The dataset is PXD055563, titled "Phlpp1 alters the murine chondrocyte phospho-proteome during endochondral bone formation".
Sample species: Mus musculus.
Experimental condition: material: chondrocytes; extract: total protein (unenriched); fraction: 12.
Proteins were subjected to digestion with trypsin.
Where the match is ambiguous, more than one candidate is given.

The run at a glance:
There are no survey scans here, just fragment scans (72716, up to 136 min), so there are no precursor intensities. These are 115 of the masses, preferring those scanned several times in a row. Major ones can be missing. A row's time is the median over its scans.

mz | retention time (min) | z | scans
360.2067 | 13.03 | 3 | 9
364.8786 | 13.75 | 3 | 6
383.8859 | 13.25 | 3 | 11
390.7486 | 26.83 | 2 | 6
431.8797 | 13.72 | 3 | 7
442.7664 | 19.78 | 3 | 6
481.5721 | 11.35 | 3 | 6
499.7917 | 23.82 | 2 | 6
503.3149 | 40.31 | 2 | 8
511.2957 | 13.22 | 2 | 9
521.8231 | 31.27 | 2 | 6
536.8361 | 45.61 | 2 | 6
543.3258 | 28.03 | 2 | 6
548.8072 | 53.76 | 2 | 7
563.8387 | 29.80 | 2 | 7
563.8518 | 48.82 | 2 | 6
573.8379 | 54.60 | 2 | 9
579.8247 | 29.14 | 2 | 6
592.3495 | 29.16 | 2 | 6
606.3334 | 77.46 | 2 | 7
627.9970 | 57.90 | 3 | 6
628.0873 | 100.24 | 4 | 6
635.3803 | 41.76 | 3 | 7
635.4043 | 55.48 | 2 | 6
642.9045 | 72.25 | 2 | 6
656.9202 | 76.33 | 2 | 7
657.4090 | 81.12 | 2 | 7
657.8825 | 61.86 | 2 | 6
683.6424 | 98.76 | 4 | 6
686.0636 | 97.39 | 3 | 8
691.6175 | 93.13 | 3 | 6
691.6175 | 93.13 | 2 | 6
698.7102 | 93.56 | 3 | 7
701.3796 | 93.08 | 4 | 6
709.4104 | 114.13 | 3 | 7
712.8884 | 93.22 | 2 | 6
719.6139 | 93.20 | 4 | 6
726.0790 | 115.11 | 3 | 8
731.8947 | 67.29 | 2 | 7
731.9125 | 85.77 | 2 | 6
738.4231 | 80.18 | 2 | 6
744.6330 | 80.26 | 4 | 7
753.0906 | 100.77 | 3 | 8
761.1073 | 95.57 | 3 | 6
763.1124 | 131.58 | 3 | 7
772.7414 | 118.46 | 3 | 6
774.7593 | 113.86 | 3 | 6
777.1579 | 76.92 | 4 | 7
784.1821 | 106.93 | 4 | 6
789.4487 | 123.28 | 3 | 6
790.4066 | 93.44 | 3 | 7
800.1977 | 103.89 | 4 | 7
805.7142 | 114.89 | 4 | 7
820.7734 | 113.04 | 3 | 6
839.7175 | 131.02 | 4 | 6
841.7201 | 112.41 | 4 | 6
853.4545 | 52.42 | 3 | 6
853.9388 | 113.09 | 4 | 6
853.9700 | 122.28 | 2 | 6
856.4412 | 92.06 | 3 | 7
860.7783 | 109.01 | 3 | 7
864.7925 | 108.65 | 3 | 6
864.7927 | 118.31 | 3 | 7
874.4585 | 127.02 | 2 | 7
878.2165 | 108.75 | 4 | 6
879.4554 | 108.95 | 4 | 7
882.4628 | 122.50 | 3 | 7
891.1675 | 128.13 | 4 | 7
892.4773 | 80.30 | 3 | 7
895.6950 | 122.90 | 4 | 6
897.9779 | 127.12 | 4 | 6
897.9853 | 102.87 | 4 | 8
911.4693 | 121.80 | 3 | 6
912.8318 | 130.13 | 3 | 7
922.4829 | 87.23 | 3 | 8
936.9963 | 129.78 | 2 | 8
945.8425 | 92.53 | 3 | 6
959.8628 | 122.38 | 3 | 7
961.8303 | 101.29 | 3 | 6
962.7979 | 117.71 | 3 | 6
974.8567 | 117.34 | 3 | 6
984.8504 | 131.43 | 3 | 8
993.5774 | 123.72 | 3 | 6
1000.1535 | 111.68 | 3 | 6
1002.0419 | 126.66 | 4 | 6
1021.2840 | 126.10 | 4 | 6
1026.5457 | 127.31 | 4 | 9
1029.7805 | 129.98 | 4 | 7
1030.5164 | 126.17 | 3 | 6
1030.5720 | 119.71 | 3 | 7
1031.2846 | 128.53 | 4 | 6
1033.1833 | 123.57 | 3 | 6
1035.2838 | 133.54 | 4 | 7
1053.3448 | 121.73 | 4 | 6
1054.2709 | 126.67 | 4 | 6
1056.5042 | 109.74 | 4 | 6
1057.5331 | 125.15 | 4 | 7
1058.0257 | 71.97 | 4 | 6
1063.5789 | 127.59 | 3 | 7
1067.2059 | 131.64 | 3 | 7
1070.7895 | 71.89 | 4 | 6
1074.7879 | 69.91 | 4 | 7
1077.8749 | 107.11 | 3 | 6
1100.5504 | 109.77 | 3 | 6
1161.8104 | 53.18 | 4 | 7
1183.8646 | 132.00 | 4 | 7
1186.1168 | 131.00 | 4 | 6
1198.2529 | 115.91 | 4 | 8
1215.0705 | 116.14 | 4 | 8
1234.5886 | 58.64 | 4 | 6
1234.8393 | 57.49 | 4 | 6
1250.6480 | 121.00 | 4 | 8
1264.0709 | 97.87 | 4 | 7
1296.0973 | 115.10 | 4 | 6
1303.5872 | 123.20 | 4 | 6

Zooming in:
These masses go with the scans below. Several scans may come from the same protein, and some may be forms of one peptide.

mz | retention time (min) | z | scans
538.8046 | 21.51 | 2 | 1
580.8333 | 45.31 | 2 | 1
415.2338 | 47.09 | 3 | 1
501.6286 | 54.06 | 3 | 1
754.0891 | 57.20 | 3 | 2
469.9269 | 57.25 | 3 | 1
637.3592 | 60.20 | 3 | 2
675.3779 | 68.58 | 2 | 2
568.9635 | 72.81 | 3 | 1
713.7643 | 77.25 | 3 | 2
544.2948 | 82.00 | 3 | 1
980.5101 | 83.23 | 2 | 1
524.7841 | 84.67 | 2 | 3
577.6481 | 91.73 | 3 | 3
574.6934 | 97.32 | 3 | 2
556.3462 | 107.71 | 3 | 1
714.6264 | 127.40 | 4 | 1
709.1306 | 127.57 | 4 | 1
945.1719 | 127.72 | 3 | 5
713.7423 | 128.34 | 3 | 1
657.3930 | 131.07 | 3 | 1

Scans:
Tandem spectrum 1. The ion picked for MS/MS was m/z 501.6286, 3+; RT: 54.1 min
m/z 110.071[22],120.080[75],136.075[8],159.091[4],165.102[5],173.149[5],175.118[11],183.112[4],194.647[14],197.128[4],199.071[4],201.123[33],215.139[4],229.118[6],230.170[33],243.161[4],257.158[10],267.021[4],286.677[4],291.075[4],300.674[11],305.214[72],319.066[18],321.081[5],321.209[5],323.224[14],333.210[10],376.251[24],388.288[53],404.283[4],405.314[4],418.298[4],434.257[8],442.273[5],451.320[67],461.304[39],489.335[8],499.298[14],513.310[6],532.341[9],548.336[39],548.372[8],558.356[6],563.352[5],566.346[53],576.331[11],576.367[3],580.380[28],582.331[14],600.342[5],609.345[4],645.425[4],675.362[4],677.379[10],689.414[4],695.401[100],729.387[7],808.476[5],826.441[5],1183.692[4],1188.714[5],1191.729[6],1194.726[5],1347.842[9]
Ions assigned:
695.401 b3
120.080 F immonium
305.214 whole tag
451.320 y1
566.346 y2
548.336 y2-H2O
580.380 b2
677.379 y3-H2O
808.476 b4
563.352 b2-NH3
Match: FK(+304.21)DLEDK(+304.21)
Conf.: fairly high, 95%
From: Ubiquitin carboxyl-terminal hydrolase 14 (Usp14, Q9JMA1)

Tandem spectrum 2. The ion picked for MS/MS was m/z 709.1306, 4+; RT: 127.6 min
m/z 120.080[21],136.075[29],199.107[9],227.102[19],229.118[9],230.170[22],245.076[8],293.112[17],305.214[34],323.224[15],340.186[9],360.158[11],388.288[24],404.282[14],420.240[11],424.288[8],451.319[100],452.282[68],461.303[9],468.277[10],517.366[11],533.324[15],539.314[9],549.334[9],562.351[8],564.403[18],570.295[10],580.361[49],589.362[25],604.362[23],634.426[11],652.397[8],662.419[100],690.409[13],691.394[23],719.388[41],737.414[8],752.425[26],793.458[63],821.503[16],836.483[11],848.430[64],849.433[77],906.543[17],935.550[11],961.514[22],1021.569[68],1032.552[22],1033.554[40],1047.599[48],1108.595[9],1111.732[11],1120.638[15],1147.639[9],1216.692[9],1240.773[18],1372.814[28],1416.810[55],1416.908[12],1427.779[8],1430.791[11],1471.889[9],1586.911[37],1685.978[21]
Ions assigned:
451.319 y1
662.419 b3
452.282 b1
1021.569 b6
848.430 y11-H2O^2
793.458 b4
580.361 y2
1047.599 y6
305.214 whole tag
136.075 Y immonium
691.394 y3-NH3
120.080 F immonium
227.102 internal PE
906.543 b5
293.112 internal YE
821.503 y4
1120.638 b7
690.409 y3-H2O
360.158 internal MLD
634.426 a3
570.295 internal PLMLD
549.334 b2
340.186 internal PEL
229.118 internal LD
199.107 internal TP
424.288 a1
562.351 y2-H2O
Match: (+304.21)-FPLMLDVYELC(+57.02)TPELQEK(+304.21)
Conf.: high, 99%
From: Ubiquitin carboxyl-terminal hydrolase 14 (Usp14, Q9JMA1)
Likely also present: (+304.21)-DLADELALVDVMEDK(+304.21)LK(+304.21) (4+), giving b2 533.324, y2 564.403, b3 604.362, b4 719.388, b6 961.514, b7 1032.552, y4 1111.732, y5 1240.773

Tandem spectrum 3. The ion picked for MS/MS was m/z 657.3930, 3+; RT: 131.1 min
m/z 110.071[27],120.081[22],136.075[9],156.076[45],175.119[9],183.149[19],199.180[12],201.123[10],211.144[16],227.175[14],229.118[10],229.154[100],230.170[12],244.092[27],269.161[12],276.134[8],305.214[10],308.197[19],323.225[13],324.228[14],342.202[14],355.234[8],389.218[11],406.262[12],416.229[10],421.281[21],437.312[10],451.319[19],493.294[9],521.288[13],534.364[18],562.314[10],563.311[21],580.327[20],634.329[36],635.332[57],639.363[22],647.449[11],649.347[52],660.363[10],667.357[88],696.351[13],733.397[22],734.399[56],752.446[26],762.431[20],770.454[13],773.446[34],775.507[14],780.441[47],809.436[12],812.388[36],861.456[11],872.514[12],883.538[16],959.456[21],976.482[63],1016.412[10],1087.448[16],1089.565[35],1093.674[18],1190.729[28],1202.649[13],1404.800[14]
Ions assigned:
667.357 b4
649.347 b4-H2O
780.441 b5
156.076 y1
1190.729 y10
110.071 H immonium
752.446 a5
120.081 F immonium
639.363 a4
421.281 internal IPPI
762.431 b5-H2O
580.327 b3
308.197 internal IPP
1093.674 y9
534.364 internal PPIIL
883.538 y7
324.228 internal PII
770.454 y6
269.161 y2
406.262 b1
389.218 internal LQF
647.449 internal PPIILL
305.214 whole tag
437.312 internal PIIL
416.229 y3
562.314 b3-H2O
493.294 b2
355.234 internal LLQ
Match: (+304.21)-TSSSIPPIILLQFLH
Conf.: high, 99%
From: Ubiquitin carboxyl-terminal hydrolase 14 (Usp14, Q9JMA1)

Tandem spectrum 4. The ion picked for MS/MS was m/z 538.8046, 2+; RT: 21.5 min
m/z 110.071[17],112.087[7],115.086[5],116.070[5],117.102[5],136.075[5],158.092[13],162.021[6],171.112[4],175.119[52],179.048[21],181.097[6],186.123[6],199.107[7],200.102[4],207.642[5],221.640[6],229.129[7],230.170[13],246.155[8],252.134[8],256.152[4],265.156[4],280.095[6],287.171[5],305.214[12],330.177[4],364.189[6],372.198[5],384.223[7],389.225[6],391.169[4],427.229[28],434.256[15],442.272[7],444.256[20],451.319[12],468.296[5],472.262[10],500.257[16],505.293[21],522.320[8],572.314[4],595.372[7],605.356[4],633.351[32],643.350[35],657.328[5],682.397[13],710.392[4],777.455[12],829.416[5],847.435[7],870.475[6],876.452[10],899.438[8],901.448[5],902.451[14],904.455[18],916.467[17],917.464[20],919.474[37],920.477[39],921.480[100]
Ions assigned:
175.119 y1
643.350 y6
633.351 b3
427.229 y4-NH3
505.293 b2
444.256 y4
434.256 b1
158.092 y1-NH3
305.214 whole tag
246.155 y2
229.129 y2-NH3
112.087 R-NH3 immonium
330.177 y3-NH3
605.356 a3
572.314 y5
Match: (+304.21)-EAQPTAR
Conf.: fairly high, 95%
From: Ligand dependent nuclear receptor corepressor (Lcor, A0A571BF12)

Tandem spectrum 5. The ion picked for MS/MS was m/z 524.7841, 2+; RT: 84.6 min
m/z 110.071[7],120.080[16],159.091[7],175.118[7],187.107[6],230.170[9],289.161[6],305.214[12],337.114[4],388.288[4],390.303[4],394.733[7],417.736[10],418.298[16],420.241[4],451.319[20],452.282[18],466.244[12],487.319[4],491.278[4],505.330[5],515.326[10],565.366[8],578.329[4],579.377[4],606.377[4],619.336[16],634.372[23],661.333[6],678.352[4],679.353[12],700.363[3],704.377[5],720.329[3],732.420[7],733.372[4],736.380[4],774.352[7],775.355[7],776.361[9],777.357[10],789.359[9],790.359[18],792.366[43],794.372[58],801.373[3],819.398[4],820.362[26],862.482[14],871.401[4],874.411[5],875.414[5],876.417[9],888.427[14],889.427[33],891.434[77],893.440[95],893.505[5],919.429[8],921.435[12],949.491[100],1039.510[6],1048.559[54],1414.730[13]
Ions assigned: -
Match: no reliable match

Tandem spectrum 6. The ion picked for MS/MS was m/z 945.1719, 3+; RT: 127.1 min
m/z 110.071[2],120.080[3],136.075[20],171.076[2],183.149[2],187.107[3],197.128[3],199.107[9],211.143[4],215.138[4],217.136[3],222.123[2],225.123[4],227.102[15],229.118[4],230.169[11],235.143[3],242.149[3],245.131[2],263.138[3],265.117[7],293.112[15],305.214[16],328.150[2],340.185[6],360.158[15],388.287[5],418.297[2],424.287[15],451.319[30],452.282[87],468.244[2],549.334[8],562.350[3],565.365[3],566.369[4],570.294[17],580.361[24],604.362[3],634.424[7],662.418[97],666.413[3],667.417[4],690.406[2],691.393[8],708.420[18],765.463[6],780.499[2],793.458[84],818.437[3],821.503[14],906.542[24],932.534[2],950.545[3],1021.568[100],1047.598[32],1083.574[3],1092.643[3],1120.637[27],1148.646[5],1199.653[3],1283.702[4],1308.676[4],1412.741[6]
Same neutral mass as scan 2, at another charge and at about the same time. The peaks in common include that scan's b4, b5, b6, b7, y1, y2, y4 and y6.
Ions assigned:
1021.568 b6
662.418 b3
452.282 b1
793.458 b4
1047.598 y6
451.319 y1
1120.637 b7
580.361 y2
906.542 b5
136.075 Y immonium
708.420 y3
570.294 internal PLMLD
305.214 whole tag
293.112 internal YE
424.287 a1
227.102 internal PE
360.158 internal MLD
821.503 y4
199.107 internal TP
549.334 b2
691.393 y3-NH3
634.424 a3
265.117 internal YE-CO
340.185 internal PEL
765.463 a4
1412.741 b9
1148.646 y7
229.118 internal LD
1283.702 b8
1308.676 y8
211.143 internal PL
562.350 y2-H2O
120.080 F immonium
1092.643 a7
950.545 y5
235.143 internal VY-CO
242.149 internal LQ
217.136 internal LM-CO
263.138 internal VY
183.149 internal PL-CO
245.131 internal LM
690.406 y3-H2O
328.150 internal TPE
932.534 y5-H2O
468.244 internal PELQ
Match: (+304.21)-FPLMLDVYELC(+57.02)TPELQEK(+304.21)
Conf.: high, 99%
From: Ubiquitin carboxyl-terminal hydrolase 14 (Usp14, Q9JMA1)

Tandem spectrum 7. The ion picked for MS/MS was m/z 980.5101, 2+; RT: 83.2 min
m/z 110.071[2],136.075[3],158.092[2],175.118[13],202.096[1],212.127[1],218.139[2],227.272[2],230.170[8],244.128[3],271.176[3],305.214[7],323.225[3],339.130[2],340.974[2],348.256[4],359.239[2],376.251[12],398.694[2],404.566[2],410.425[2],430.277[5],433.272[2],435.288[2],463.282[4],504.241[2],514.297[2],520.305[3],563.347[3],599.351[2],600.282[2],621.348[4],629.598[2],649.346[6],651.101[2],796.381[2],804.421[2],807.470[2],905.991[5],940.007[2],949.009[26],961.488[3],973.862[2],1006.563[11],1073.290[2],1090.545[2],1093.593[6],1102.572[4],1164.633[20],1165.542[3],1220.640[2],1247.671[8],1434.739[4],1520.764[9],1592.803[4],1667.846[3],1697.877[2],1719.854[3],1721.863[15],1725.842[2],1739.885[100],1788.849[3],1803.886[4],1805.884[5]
Ions assigned:
1164.633 y11
175.118 y1
376.251 b1
1006.563 y9
1520.764 y15-CH4SO
1247.671 y12-CH4SO
305.214 whole tag
649.346 b4
1093.593 y10
430.277 y4
348.256 a1
621.348 a4
463.282 b2
961.488 b8-CH4SO
136.075 Y immonium
520.305 b3
271.176 y2-NH3
244.128 internal TAA
158.092 y1-NH3
796.381 b5
435.288 a2
359.239 y3
807.470 y7
514.297 y5-NH3
Match: (+304.21)-ASGEM(+15.99)ASAQYITAALR
Conf.: high, 99%
From: Ubiquitin carboxyl-terminal hydrolase 14 (Usp14, Q9JMA1)

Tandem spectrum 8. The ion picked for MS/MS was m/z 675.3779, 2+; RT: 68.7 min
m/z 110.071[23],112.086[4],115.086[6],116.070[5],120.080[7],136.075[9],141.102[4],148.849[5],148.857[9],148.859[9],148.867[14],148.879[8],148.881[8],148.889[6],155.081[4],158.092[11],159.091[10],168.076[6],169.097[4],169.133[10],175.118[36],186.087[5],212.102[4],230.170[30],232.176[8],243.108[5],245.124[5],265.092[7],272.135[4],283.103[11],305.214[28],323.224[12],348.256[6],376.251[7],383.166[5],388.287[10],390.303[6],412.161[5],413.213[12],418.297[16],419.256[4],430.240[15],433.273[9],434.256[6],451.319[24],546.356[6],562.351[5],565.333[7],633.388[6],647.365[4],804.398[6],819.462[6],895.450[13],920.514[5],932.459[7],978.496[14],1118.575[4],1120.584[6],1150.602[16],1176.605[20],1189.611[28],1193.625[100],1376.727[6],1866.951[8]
Ions assigned:
175.118 y1
305.214 whole tag
418.297 b1
430.240 y4
413.213 y4-NH3
158.092 y1-NH3
159.091 W immonium
932.459 y8
804.398 y7
633.388 b3
819.462 b4
390.303 a1
546.356 b2
920.514 b5
245.124 y2-NH3
112.086 R-NH3 immonium
Match: (+304.21)-LQSWTPASR
Conf.: high, 99%
From: G2 and S phase-expressed protein 1 (Gtse1, Q8R080)

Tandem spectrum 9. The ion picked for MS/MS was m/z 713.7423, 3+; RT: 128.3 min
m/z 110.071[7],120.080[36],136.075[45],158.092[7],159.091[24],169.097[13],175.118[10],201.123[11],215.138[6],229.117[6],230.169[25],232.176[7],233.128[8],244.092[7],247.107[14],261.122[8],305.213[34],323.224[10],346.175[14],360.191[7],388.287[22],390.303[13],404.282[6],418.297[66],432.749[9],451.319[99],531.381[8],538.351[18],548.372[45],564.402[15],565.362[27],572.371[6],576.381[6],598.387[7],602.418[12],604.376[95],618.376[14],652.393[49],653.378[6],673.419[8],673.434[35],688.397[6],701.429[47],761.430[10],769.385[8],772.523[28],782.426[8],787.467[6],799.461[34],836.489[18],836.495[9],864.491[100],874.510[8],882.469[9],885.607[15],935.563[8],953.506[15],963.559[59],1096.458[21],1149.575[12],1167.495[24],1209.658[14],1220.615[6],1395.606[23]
Ions assigned:
864.491 b4
451.319 y1
604.376 b2
418.297 b1
963.559 b5
652.393 y3
701.429 b3
136.075 Y immonium
120.080 F immonium
673.434 a3
799.461 y4
305.213 whole tag
565.362 y2
159.091 W immonium
1209.658 b7-H2O
390.303 a1
836.495 a4
935.563 a5
233.128 internal PY-CO
261.122 internal PY
360.191 internal PYV
215.138 internal TL
576.381 a2
Match: (+304.21)-IWPYVYTLFSNK(+304.21)
Conf.: high, 99%
From: Adenylate kinase 4, mitochondrial (Ak4, Q9WUR9)

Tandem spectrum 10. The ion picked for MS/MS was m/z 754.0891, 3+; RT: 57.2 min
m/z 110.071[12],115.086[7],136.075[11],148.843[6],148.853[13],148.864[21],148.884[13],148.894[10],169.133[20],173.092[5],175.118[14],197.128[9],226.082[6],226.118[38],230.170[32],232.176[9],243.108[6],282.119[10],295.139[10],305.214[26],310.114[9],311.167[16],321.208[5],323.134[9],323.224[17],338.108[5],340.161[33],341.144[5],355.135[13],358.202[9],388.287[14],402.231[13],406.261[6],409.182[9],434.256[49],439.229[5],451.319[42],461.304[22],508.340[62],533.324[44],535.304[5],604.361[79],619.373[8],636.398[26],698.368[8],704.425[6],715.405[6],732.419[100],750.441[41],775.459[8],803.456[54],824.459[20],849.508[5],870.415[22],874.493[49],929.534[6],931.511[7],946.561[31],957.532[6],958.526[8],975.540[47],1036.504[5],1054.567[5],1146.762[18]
Ions assigned:
732.419 b4
604.361 b3
508.340 y2
803.456 b5
434.256 b1
874.493 b6
975.540 b7
533.324 b2
451.319 y1
750.441 y4
226.118 internal PQ
340.161 internal PQN
946.561 y6
636.398 y3
305.214 whole tag
169.133 internal PV-CO
197.128 internal PV
619.373 y3-NH3
775.459 a5
243.108 internal QN
406.261 a1
957.532 b7-H2O
704.425 a4
929.534 y6-NH3
439.229 internal QNPV
849.508 y5
173.092 internal AT
Match: (+304.21)-EVAQAATPQNPVNQGK(+304.21)
Conf.: high, 99%
From: G2 and S phase-expressed protein 1 (Gtse1, Q8R080)

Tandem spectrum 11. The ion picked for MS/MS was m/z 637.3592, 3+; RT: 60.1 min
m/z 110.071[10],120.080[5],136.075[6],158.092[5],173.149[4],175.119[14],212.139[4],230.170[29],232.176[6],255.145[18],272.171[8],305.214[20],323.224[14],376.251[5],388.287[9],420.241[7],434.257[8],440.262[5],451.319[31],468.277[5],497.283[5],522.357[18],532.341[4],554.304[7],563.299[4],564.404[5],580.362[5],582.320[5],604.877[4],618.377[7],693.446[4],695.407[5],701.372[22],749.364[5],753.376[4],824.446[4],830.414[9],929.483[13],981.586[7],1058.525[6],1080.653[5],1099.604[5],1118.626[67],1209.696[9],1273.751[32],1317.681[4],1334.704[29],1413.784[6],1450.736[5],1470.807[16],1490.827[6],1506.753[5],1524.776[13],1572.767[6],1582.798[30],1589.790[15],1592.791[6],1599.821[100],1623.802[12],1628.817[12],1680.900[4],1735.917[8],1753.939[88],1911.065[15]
Ions assigned:
701.372 y7
305.214 whole tag
255.145 y2-NH3
1470.807 b8
175.119 y1
929.483 y9
830.414 y8
1209.696 b5
272.171 y2
420.241 b1
554.304 y6
981.586 b3
1058.525 y10
1413.784 b7
1490.827 y11
497.283 y5
440.262 y4
158.092 y1-NH3
1080.653 b4
120.080 F immonium
Match: (+304.21)-DK(+304.21)EVEFGGPAPR
Conf.: high, 99%
From: YLP motif-containing protein 1 (Ylpm1, Q9R0I7)

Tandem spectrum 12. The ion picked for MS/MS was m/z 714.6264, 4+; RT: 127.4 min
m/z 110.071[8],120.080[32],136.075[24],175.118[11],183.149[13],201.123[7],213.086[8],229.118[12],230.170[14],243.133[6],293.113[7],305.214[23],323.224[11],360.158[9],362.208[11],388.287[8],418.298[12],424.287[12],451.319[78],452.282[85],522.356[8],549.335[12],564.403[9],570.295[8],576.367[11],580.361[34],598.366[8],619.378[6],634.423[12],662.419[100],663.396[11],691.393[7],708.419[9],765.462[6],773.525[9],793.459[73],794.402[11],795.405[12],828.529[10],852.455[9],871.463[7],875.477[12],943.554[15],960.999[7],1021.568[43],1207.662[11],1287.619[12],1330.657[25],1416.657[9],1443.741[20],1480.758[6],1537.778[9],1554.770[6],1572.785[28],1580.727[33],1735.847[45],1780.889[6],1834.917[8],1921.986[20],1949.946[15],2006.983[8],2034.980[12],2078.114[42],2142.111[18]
Relative to scan 6, this peptide measures about 21.98 Da heavier. The peaks in common include scan 6's b1, b2, b3, b4, b6, y1, y2 and y3. Shifted by that mass: scan 6's y8 to 1330.657.
Ions assigned:
662.419 b3
452.282 b1
451.319 y1
793.459 b4
1735.847 y11
1021.568 b6
580.361 y2
120.080 F immonium
1572.785 y10
1330.657 y8
136.075 Y immonium
305.214 whole tag
1443.741 y9
1949.946 y13
2034.980 b14
424.287 a1
549.335 b2
229.118 internal LD
634.423 a3
708.419 y3
360.158 internal MLD
2006.983 a14
1834.917 y12
570.295 internal PLMLD
293.113 internal YE
201.123 internal LD-CO
691.393 y3-NH3
243.133 internal EL
1554.770 y10-H2O
765.462 a4
Match: (+304.21)-FPLMLDVYELC(+57.02)TPELQEK(+304.21) and a sodium ion in place of a proton (+21.982 Da), position not fixed by the fragments
Conf.: fairly high, 90%
From: Ubiquitin carboxyl-terminal hydrolase 14 (Usp14, Q9JMA1)

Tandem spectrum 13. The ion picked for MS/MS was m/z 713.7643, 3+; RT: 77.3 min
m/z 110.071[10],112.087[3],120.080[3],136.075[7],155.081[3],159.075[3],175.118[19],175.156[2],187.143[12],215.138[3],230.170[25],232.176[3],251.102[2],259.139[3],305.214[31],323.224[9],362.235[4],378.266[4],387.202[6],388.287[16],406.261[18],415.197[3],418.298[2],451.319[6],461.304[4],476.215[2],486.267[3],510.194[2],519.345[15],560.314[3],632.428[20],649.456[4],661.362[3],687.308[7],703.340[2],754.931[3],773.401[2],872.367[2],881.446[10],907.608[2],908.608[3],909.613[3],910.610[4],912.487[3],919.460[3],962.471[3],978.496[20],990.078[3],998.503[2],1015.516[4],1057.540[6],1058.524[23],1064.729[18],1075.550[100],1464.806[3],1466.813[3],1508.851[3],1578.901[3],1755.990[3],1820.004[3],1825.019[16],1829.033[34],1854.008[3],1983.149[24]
Ions assigned:
1075.550 y10
305.214 whole tag
1058.524 y10-NH3
978.496 y9
632.428 b3
175.118 y1
1064.729 b4
406.261 b1
519.345 b2
187.143 internal LT-CO
881.446 y8
136.075 Y immonium
1057.540 y10-H2O
378.266 a1
486.267 y4-NH3
415.197 internal PPGY
560.314 y5
155.081 internal PG
259.139 y2-NH3
159.075 internal TG
112.087 R-NH3 immonium
661.362 y6
215.138 internal LT
476.215 internal PGYTG
Match: (+304.21)-TLLK(+304.21)PPGYTGNLTR
Conf.: high, 99%
From: G2 and S phase-expressed protein 1 (Gtse1, Q8R080)

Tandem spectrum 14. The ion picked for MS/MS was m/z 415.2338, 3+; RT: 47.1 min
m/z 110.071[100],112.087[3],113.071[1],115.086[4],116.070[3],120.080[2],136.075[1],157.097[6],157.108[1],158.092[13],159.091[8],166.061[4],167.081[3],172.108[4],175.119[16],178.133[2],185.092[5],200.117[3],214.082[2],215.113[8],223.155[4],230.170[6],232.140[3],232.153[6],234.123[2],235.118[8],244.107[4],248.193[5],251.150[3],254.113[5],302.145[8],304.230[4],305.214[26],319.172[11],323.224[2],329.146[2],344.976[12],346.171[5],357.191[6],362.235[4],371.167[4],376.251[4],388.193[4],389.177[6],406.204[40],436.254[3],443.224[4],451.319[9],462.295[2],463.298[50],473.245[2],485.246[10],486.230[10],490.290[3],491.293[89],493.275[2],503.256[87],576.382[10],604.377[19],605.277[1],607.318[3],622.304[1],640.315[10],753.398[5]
Ions assigned:
110.071 H immonium
491.293 b1
503.256 y5
463.298 a1
406.204 y4
305.214 whole tag
604.377 b2
175.119 y1
158.092 y1-NH3
319.172 y3
576.382 a2
485.246 y5-H2O
486.230 y5-NH3
640.315 y6
215.113 y2-NH3
302.145 y3-NH3
159.091 W immonium
235.118 internal HP
157.097 internal PS-CO
389.177 y4-NH3
185.092 internal PS
753.398 y7
388.193 y4-H2O
223.155 internal IH-CO
232.140 y2
251.150 internal IH
167.081 internal PS-H2O
112.087 R-NH3 immonium
329.146 internal PSSG
157.108 y1-H2O
622.304 y6-H2O
Match: (+304.21)-WIHPSSGR
Conf.: high, 99%
From: Adenylate kinase 4, mitochondrial (Ak4, Q9WUR9)

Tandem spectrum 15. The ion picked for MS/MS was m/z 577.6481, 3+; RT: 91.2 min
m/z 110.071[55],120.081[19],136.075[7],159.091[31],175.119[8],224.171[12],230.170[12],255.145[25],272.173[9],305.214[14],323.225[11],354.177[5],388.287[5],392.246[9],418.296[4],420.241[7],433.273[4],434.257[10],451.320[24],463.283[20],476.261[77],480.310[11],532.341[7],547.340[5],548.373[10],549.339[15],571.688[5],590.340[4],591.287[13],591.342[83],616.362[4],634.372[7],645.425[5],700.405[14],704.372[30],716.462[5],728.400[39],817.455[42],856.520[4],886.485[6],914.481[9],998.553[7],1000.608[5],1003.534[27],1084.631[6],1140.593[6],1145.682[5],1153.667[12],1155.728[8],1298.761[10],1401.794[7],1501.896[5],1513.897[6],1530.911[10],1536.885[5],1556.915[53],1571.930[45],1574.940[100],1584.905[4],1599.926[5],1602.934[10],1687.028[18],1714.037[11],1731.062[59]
Ions assigned:
591.342 b3
476.261 y4
110.071 H immonium
817.455 y7
728.400 b4
159.091 W immonium
704.372 y6
1003.534 y8
255.145 y2-NH3
463.283 b2
120.081 F immonium
700.405 a4
305.214 whole tag
591.287 y5
392.246 b1
272.173 y2
914.481 b5
175.119 y1
886.485 a5
1140.593 y9
Match: (+304.21)-SAQHWLLDGFPR
Conf.: high, 99%
From: Adenylate kinase 4, mitochondrial (Ak4, Q9WUR9)

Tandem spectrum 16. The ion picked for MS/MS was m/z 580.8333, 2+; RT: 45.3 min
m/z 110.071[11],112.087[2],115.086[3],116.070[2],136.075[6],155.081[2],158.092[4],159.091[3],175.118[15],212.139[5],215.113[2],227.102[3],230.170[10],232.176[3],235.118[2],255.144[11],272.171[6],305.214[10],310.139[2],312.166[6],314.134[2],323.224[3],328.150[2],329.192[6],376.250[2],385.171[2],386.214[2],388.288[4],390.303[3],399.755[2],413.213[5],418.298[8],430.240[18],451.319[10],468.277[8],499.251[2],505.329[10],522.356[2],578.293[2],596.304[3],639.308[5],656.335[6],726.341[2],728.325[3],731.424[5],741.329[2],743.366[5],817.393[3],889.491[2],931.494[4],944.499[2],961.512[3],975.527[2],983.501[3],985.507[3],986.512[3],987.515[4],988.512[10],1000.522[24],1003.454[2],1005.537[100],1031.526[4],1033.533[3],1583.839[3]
Ions assigned:
430.240 y4
175.118 y1
255.144 y2-NH3
305.214 whole tag
505.329 b2
418.298 b1
312.166 y3-NH3
656.335 y6
272.171 y2
329.192 y3
413.213 y4-NH3
731.424 b4
639.308 y6-NH3
743.366 y7
158.092 y1-NH3
390.303 a1
112.087 R-NH3 immonium
328.150 internal PET
385.171 internal PETG
889.491 b6
726.341 y7-NH3
310.139 internal PET-H2O
314.134 internal SPE
Match: (+304.21)-LSPETGPR
Conf.: high, 99%
From: Plexin-A1 (Plxna1, P70206)

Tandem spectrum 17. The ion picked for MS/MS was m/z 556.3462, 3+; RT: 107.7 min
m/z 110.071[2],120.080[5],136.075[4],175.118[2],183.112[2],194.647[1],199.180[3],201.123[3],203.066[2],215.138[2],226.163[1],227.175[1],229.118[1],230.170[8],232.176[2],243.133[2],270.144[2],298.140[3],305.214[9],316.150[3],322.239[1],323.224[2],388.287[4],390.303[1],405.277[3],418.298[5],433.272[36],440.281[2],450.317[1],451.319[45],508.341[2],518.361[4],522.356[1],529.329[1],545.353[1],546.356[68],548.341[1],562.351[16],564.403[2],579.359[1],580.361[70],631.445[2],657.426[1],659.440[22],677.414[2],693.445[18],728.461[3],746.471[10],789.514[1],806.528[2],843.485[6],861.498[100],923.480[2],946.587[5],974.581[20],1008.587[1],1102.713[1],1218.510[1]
Ions assigned:
861.498 b5
580.361 y2
546.356 b2
451.319 y1
433.272 b1
659.440 b3
974.581 b6
693.445 y3
562.351 y2-H2O
746.471 b4
305.214 whole tag
843.485 b5-H2O
946.587 a6
518.361 a2
298.140 internal LSD-H2O
199.180 internal LL-CO
316.150 internal LSD
201.123 internal LS
728.461 b4-H2O
405.277 a1
215.138 internal IE-CO
203.066 internal SD
243.133 internal IE
806.528 y4
631.445 a3
183.112 internal LS-H2O
227.175 internal LL
1008.587 y6
229.118 internal DL
529.329 b2-NH3
226.163 y1^2
Match: (+304.21)-QLLSDLIEK(+304.21)
Conf.: high, 99%
From: Plexin-A1 (Plxna1, P70206)

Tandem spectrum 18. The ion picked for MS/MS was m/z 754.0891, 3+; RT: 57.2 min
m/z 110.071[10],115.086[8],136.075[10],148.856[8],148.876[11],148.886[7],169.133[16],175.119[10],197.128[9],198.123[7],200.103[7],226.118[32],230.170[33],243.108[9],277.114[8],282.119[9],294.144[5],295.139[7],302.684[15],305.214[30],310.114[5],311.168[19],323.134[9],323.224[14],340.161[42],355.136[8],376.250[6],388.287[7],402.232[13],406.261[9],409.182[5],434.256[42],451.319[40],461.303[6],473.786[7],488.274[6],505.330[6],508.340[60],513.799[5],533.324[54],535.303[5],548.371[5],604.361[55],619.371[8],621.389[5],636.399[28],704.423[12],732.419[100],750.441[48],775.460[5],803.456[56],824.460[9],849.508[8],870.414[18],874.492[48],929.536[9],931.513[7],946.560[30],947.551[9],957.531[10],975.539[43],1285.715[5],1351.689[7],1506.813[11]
Same precursor as scan 10 and at about the same time. Shared peaks include that scan's b6, b7, y1, y2, y3, y4, y5 and y6.
Ions assigned:
732.419 b4
508.340 y2
803.456 b5
604.361 b3
533.324 b2
874.492 b6
750.441 y4
975.539 b7
434.256 b1
340.161 internal PQN
451.319 y1
226.118 internal PQ
305.214 whole tag
946.560 y6
636.399 y3
169.133 internal PV-CO
704.423 a4
957.531 b7-H2O
929.536 y6-NH3
197.128 internal PV
243.108 internal QN
947.551 a7
406.261 a1
849.508 y5
619.371 y3-NH3
473.786 y6^2
198.123 internal PQ-CO
200.103 internal AQ
505.330 a2
1285.715 y9
775.460 a5
Match: (+304.21)-EVAQAATPQNPVNQGK(+304.21)
Conf.: high, 99%
From: G2 and S phase-expressed protein 1 (Gtse1, Q8R080)

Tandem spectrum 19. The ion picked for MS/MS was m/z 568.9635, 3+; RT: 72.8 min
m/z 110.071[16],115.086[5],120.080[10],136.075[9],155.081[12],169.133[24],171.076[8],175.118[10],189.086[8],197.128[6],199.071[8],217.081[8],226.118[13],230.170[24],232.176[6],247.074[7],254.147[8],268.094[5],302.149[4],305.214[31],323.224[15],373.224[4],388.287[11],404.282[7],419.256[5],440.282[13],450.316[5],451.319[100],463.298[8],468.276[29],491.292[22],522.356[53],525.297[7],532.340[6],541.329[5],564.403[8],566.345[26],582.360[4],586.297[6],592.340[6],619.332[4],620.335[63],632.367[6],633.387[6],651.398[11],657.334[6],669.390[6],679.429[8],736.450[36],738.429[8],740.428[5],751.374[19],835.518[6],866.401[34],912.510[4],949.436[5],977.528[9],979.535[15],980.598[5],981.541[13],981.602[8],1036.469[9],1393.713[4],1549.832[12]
Ions assigned:
451.319 y1
620.335 b2
522.356 y2
866.401 b4
305.214 whole tag
491.292 b1
751.374 b3
651.398 y3
1036.469 b6-H2O
463.298 a1
738.429 y4
592.340 a2
633.387 y3-H2O
949.436 b5-H2O
Match: (+304.21)-WEMDTSEAK(+304.21)
Conf.: high, 99%
From: YLP motif-containing protein 1 (Ylpm1, Q9R0I7)

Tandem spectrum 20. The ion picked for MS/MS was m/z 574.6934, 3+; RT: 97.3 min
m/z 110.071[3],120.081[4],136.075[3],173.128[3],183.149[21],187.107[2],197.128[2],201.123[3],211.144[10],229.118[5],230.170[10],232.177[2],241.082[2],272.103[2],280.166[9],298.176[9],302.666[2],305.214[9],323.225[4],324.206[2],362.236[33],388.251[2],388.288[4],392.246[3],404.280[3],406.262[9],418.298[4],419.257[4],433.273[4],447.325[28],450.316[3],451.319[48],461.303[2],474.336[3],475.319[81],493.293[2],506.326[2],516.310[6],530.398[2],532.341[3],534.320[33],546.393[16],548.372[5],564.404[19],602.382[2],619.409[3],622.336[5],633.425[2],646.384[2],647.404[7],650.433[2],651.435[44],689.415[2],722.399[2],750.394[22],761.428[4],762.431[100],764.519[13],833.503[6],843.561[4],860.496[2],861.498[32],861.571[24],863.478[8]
Ions assigned:
762.431 b4
451.319 y1
651.435 y3
534.320 b2
861.498 b5
861.571 y5
183.149 internal PL-CO
564.404 y2
546.393 y2-H2O
764.519 y4
211.144 internal PL
305.214 whole tag
280.166 internal PLS-H2O
298.176 internal PLS
406.262 b1
647.404 b3
833.503 a5
516.310 b2-H2O
229.118 internal ID
843.561 y5-H2O
201.123 internal LS
173.128 internal LS-CO
619.409 a3
633.425 y3-H2O
197.128 internal VP
506.326 a2
Match: (+304.21)-TQIDVPLSLK(+304.21)
Conf.: high, 99%
From: Receptor-interacting serine/threonine-protein kinase 1 (Ripk1, Q60855)

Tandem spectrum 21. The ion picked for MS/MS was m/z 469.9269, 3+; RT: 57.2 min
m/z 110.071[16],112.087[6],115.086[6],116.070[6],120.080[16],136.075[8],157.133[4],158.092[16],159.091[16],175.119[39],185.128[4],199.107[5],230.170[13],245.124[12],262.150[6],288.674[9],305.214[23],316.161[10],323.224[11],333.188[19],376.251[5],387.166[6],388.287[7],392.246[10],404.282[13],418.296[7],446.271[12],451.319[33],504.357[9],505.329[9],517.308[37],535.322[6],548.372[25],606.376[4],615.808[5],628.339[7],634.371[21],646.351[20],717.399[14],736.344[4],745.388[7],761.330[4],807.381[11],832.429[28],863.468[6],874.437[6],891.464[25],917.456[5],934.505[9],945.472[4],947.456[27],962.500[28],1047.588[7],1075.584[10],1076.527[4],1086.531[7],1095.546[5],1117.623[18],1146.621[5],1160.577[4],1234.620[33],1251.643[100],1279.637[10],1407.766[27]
Ions assigned:
175.119 y1
517.308 y5
962.500 b5
832.429 y7
947.456 y8
1407.766 precursor
891.464 b4
305.214 whole tag
646.351 y6
333.188 y3
158.092 y1-NH3
159.091 W immonium
446.271 y4
245.124 y2-NH3
1075.584 b6
316.161 y3-NH3
288.674 b2^2
934.505 a5
628.339 y6-H2O
1047.588 a6
745.388 b3-NH3
112.087 R-NH3 immonium
874.437 b4-NH3
262.150 y2
387.166 internal WEA
863.468 a4
1146.621 b7
945.472 b5-NH3
Match: (+304.21)-RDWEAIASR
Conf.: high, 99%
From: YLP motif-containing protein 1 (Ylpm1, Q9R0I7)

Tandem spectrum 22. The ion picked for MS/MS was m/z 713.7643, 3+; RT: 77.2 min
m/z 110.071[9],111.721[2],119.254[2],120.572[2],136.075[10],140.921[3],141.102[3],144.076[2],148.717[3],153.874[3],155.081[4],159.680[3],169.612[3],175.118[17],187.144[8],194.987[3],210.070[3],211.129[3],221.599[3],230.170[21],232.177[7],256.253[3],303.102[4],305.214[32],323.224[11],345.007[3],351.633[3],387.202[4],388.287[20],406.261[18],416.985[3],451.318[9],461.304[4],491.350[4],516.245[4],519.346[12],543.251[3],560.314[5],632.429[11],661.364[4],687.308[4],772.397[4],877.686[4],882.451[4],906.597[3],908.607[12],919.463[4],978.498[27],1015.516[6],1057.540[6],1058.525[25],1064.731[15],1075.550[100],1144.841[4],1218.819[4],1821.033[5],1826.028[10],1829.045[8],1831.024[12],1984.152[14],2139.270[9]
Same precursor as scan 13 and at about the same time. Recurring here: that scan's b2, b3, b4, y1, y5, y6, y9 and y10.
Ions assigned:
1075.550 y10
305.214 whole tag
978.498 y9
1058.525 y10-NH3
406.261 b1
175.118 y1
1064.731 b4
519.346 b2
632.429 b3
136.075 Y immonium
2139.270 precursor
1057.540 y10-H2O
560.314 y5
491.350 a2
155.081 internal PG
516.245 internal PPGYT
661.364 y6
Match: (+304.21)-TLLK(+304.21)PPGYTGNLTR
Conf.: high, 99%
From: G2 and S phase-expressed protein 1 (Gtse1, Q8R080)

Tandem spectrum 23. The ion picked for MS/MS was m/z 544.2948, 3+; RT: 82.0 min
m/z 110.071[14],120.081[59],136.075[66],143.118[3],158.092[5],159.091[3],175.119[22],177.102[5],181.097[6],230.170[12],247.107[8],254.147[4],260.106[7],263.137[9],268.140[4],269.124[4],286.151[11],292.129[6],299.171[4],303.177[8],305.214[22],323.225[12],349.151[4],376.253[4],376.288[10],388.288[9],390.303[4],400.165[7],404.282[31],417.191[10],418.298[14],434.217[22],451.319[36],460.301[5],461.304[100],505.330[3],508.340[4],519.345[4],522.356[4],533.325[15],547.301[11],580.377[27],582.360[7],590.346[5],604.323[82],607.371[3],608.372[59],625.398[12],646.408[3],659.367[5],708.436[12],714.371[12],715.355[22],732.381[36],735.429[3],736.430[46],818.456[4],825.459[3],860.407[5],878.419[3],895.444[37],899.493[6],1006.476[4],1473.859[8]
Ions assigned:
461.304 b2
604.323 y5
136.075 Y immonium
120.081 F immonium
608.372 b3
736.430 b4
895.444 y7
732.381 y6
404.282 b1
580.377 a3
715.355 y6-NH3
175.119 y1
434.217 y3
305.214 whole tag
708.436 a4
286.151 y2-NH3
547.301 y4
417.191 y3-NH3
376.288 a1
303.177 y2
260.106 internal MQ
292.129 internal QY
899.493 b5
158.092 y1-NH3
1006.476 y8-NH3
349.151 internal YQG
299.171 internal QGI
878.419 y7-NH3
Match: (+304.21)-VGFQYQGIMQR
Conf.: high, 99%
From: YLP motif-containing protein 1 (Ylpm1, Q9R0I7)

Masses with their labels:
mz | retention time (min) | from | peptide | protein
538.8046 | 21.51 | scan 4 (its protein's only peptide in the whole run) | (+304.21)-EAQPTAR | Lcor (rests on one peptide)
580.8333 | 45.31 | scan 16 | (+304.21)-LSPETGPR | Plxna1
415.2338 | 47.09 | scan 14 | (+304.21)-WIHPSSGR | Ak4
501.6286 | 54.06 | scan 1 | FK(+304.21)DLEDK(+304.21) | Usp14
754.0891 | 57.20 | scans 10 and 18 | (+304.21)-EVAQAATPQNPVNQGK(+304.21) | Gtse1
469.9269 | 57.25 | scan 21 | (+304.21)-RDWEAIASR | Ylpm1
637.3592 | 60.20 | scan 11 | (+304.21)-DK(+304.21)EVEFGGPAPR | Ylpm1
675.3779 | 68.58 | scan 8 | (+304.21)-LQSWTPASR | Gtse1
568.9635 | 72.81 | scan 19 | (+304.21)-WEMDTSEAK(+304.21) | Ylpm1
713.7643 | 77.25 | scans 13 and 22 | (+304.21)-TLLK(+304.21)PPGYTGNLTR | Gtse1
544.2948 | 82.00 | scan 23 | (+304.21)-VGFQYQGIMQR | Ylpm1
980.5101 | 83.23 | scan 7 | (+304.21)-ASGEM(+15.99)ASAQYITAALR | Usp14
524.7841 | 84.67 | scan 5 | no label | -
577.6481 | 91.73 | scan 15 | (+304.21)-SAQHWLLDGFPR | Ak4
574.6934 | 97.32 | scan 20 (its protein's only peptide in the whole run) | (+304.21)-TQIDVPLSLK(+304.21) | Ripk1 (rests on one peptide)
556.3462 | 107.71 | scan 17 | (+304.21)-QLLSDLIEK(+304.21) | Plxna1
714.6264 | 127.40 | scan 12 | (+304.21)-FPLMLDVYELC(+57.02)TPELQEK(+304.21) plus a sodium ion in place of a proton (+21.982 Da), site not determined | Usp14
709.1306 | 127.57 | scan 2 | (+304.21)-FPLMLDVYELC(+57.02)TPELQEK(+304.21) | Usp14
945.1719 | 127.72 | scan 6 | (+304.21)-FPLMLDVYELC(+57.02)TPELQEK(+304.21) | Usp14
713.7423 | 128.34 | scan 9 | (+304.21)-IWPYVYTLFSNK(+304.21) | Ak4
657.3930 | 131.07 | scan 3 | (+304.21)-TSSSIPPIILLQFLH | Usp14

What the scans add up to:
- Scans 1, 2, 3, 6, 7 and 12: 4 peptides of Ubiquitin carboxyl-terminal hydrolase 14 (Usp14, Q9JMA1). These scans cover residues 142-157, 166-180, 349-366 and 374-380 of its 493 residues.
- Scans 8, 10, 13, 18 and 22: 3 peptides of G2 and S phase-expressed protein 1 (Gtse1, Q8R080). These scans cover residues 101-116, 295-308 and 474-482 of its 741 residues.
- Scans 9, 14 and 15: 3 peptides of Adenylate kinase 4, mitochondrial (Ak4, Q9WUR9). These scans cover residues 81-92, 127-134 and 202-213 of its 223 residues.
- Scans 11, 19, 21 and 23: 4 peptides of YLP motif-containing protein 1 (Ylpm1, Q9R0I7). These scans cover residues 362-372, 1096-1107, 1285-1293 and 1308-1316 of its 1386 residues.
- Scans 16 and 17: 2 peptides of Plexin-A1 (Plxna1, P70206). These scans cover residues 867-874 and 1408-1416 of its 1894 residues.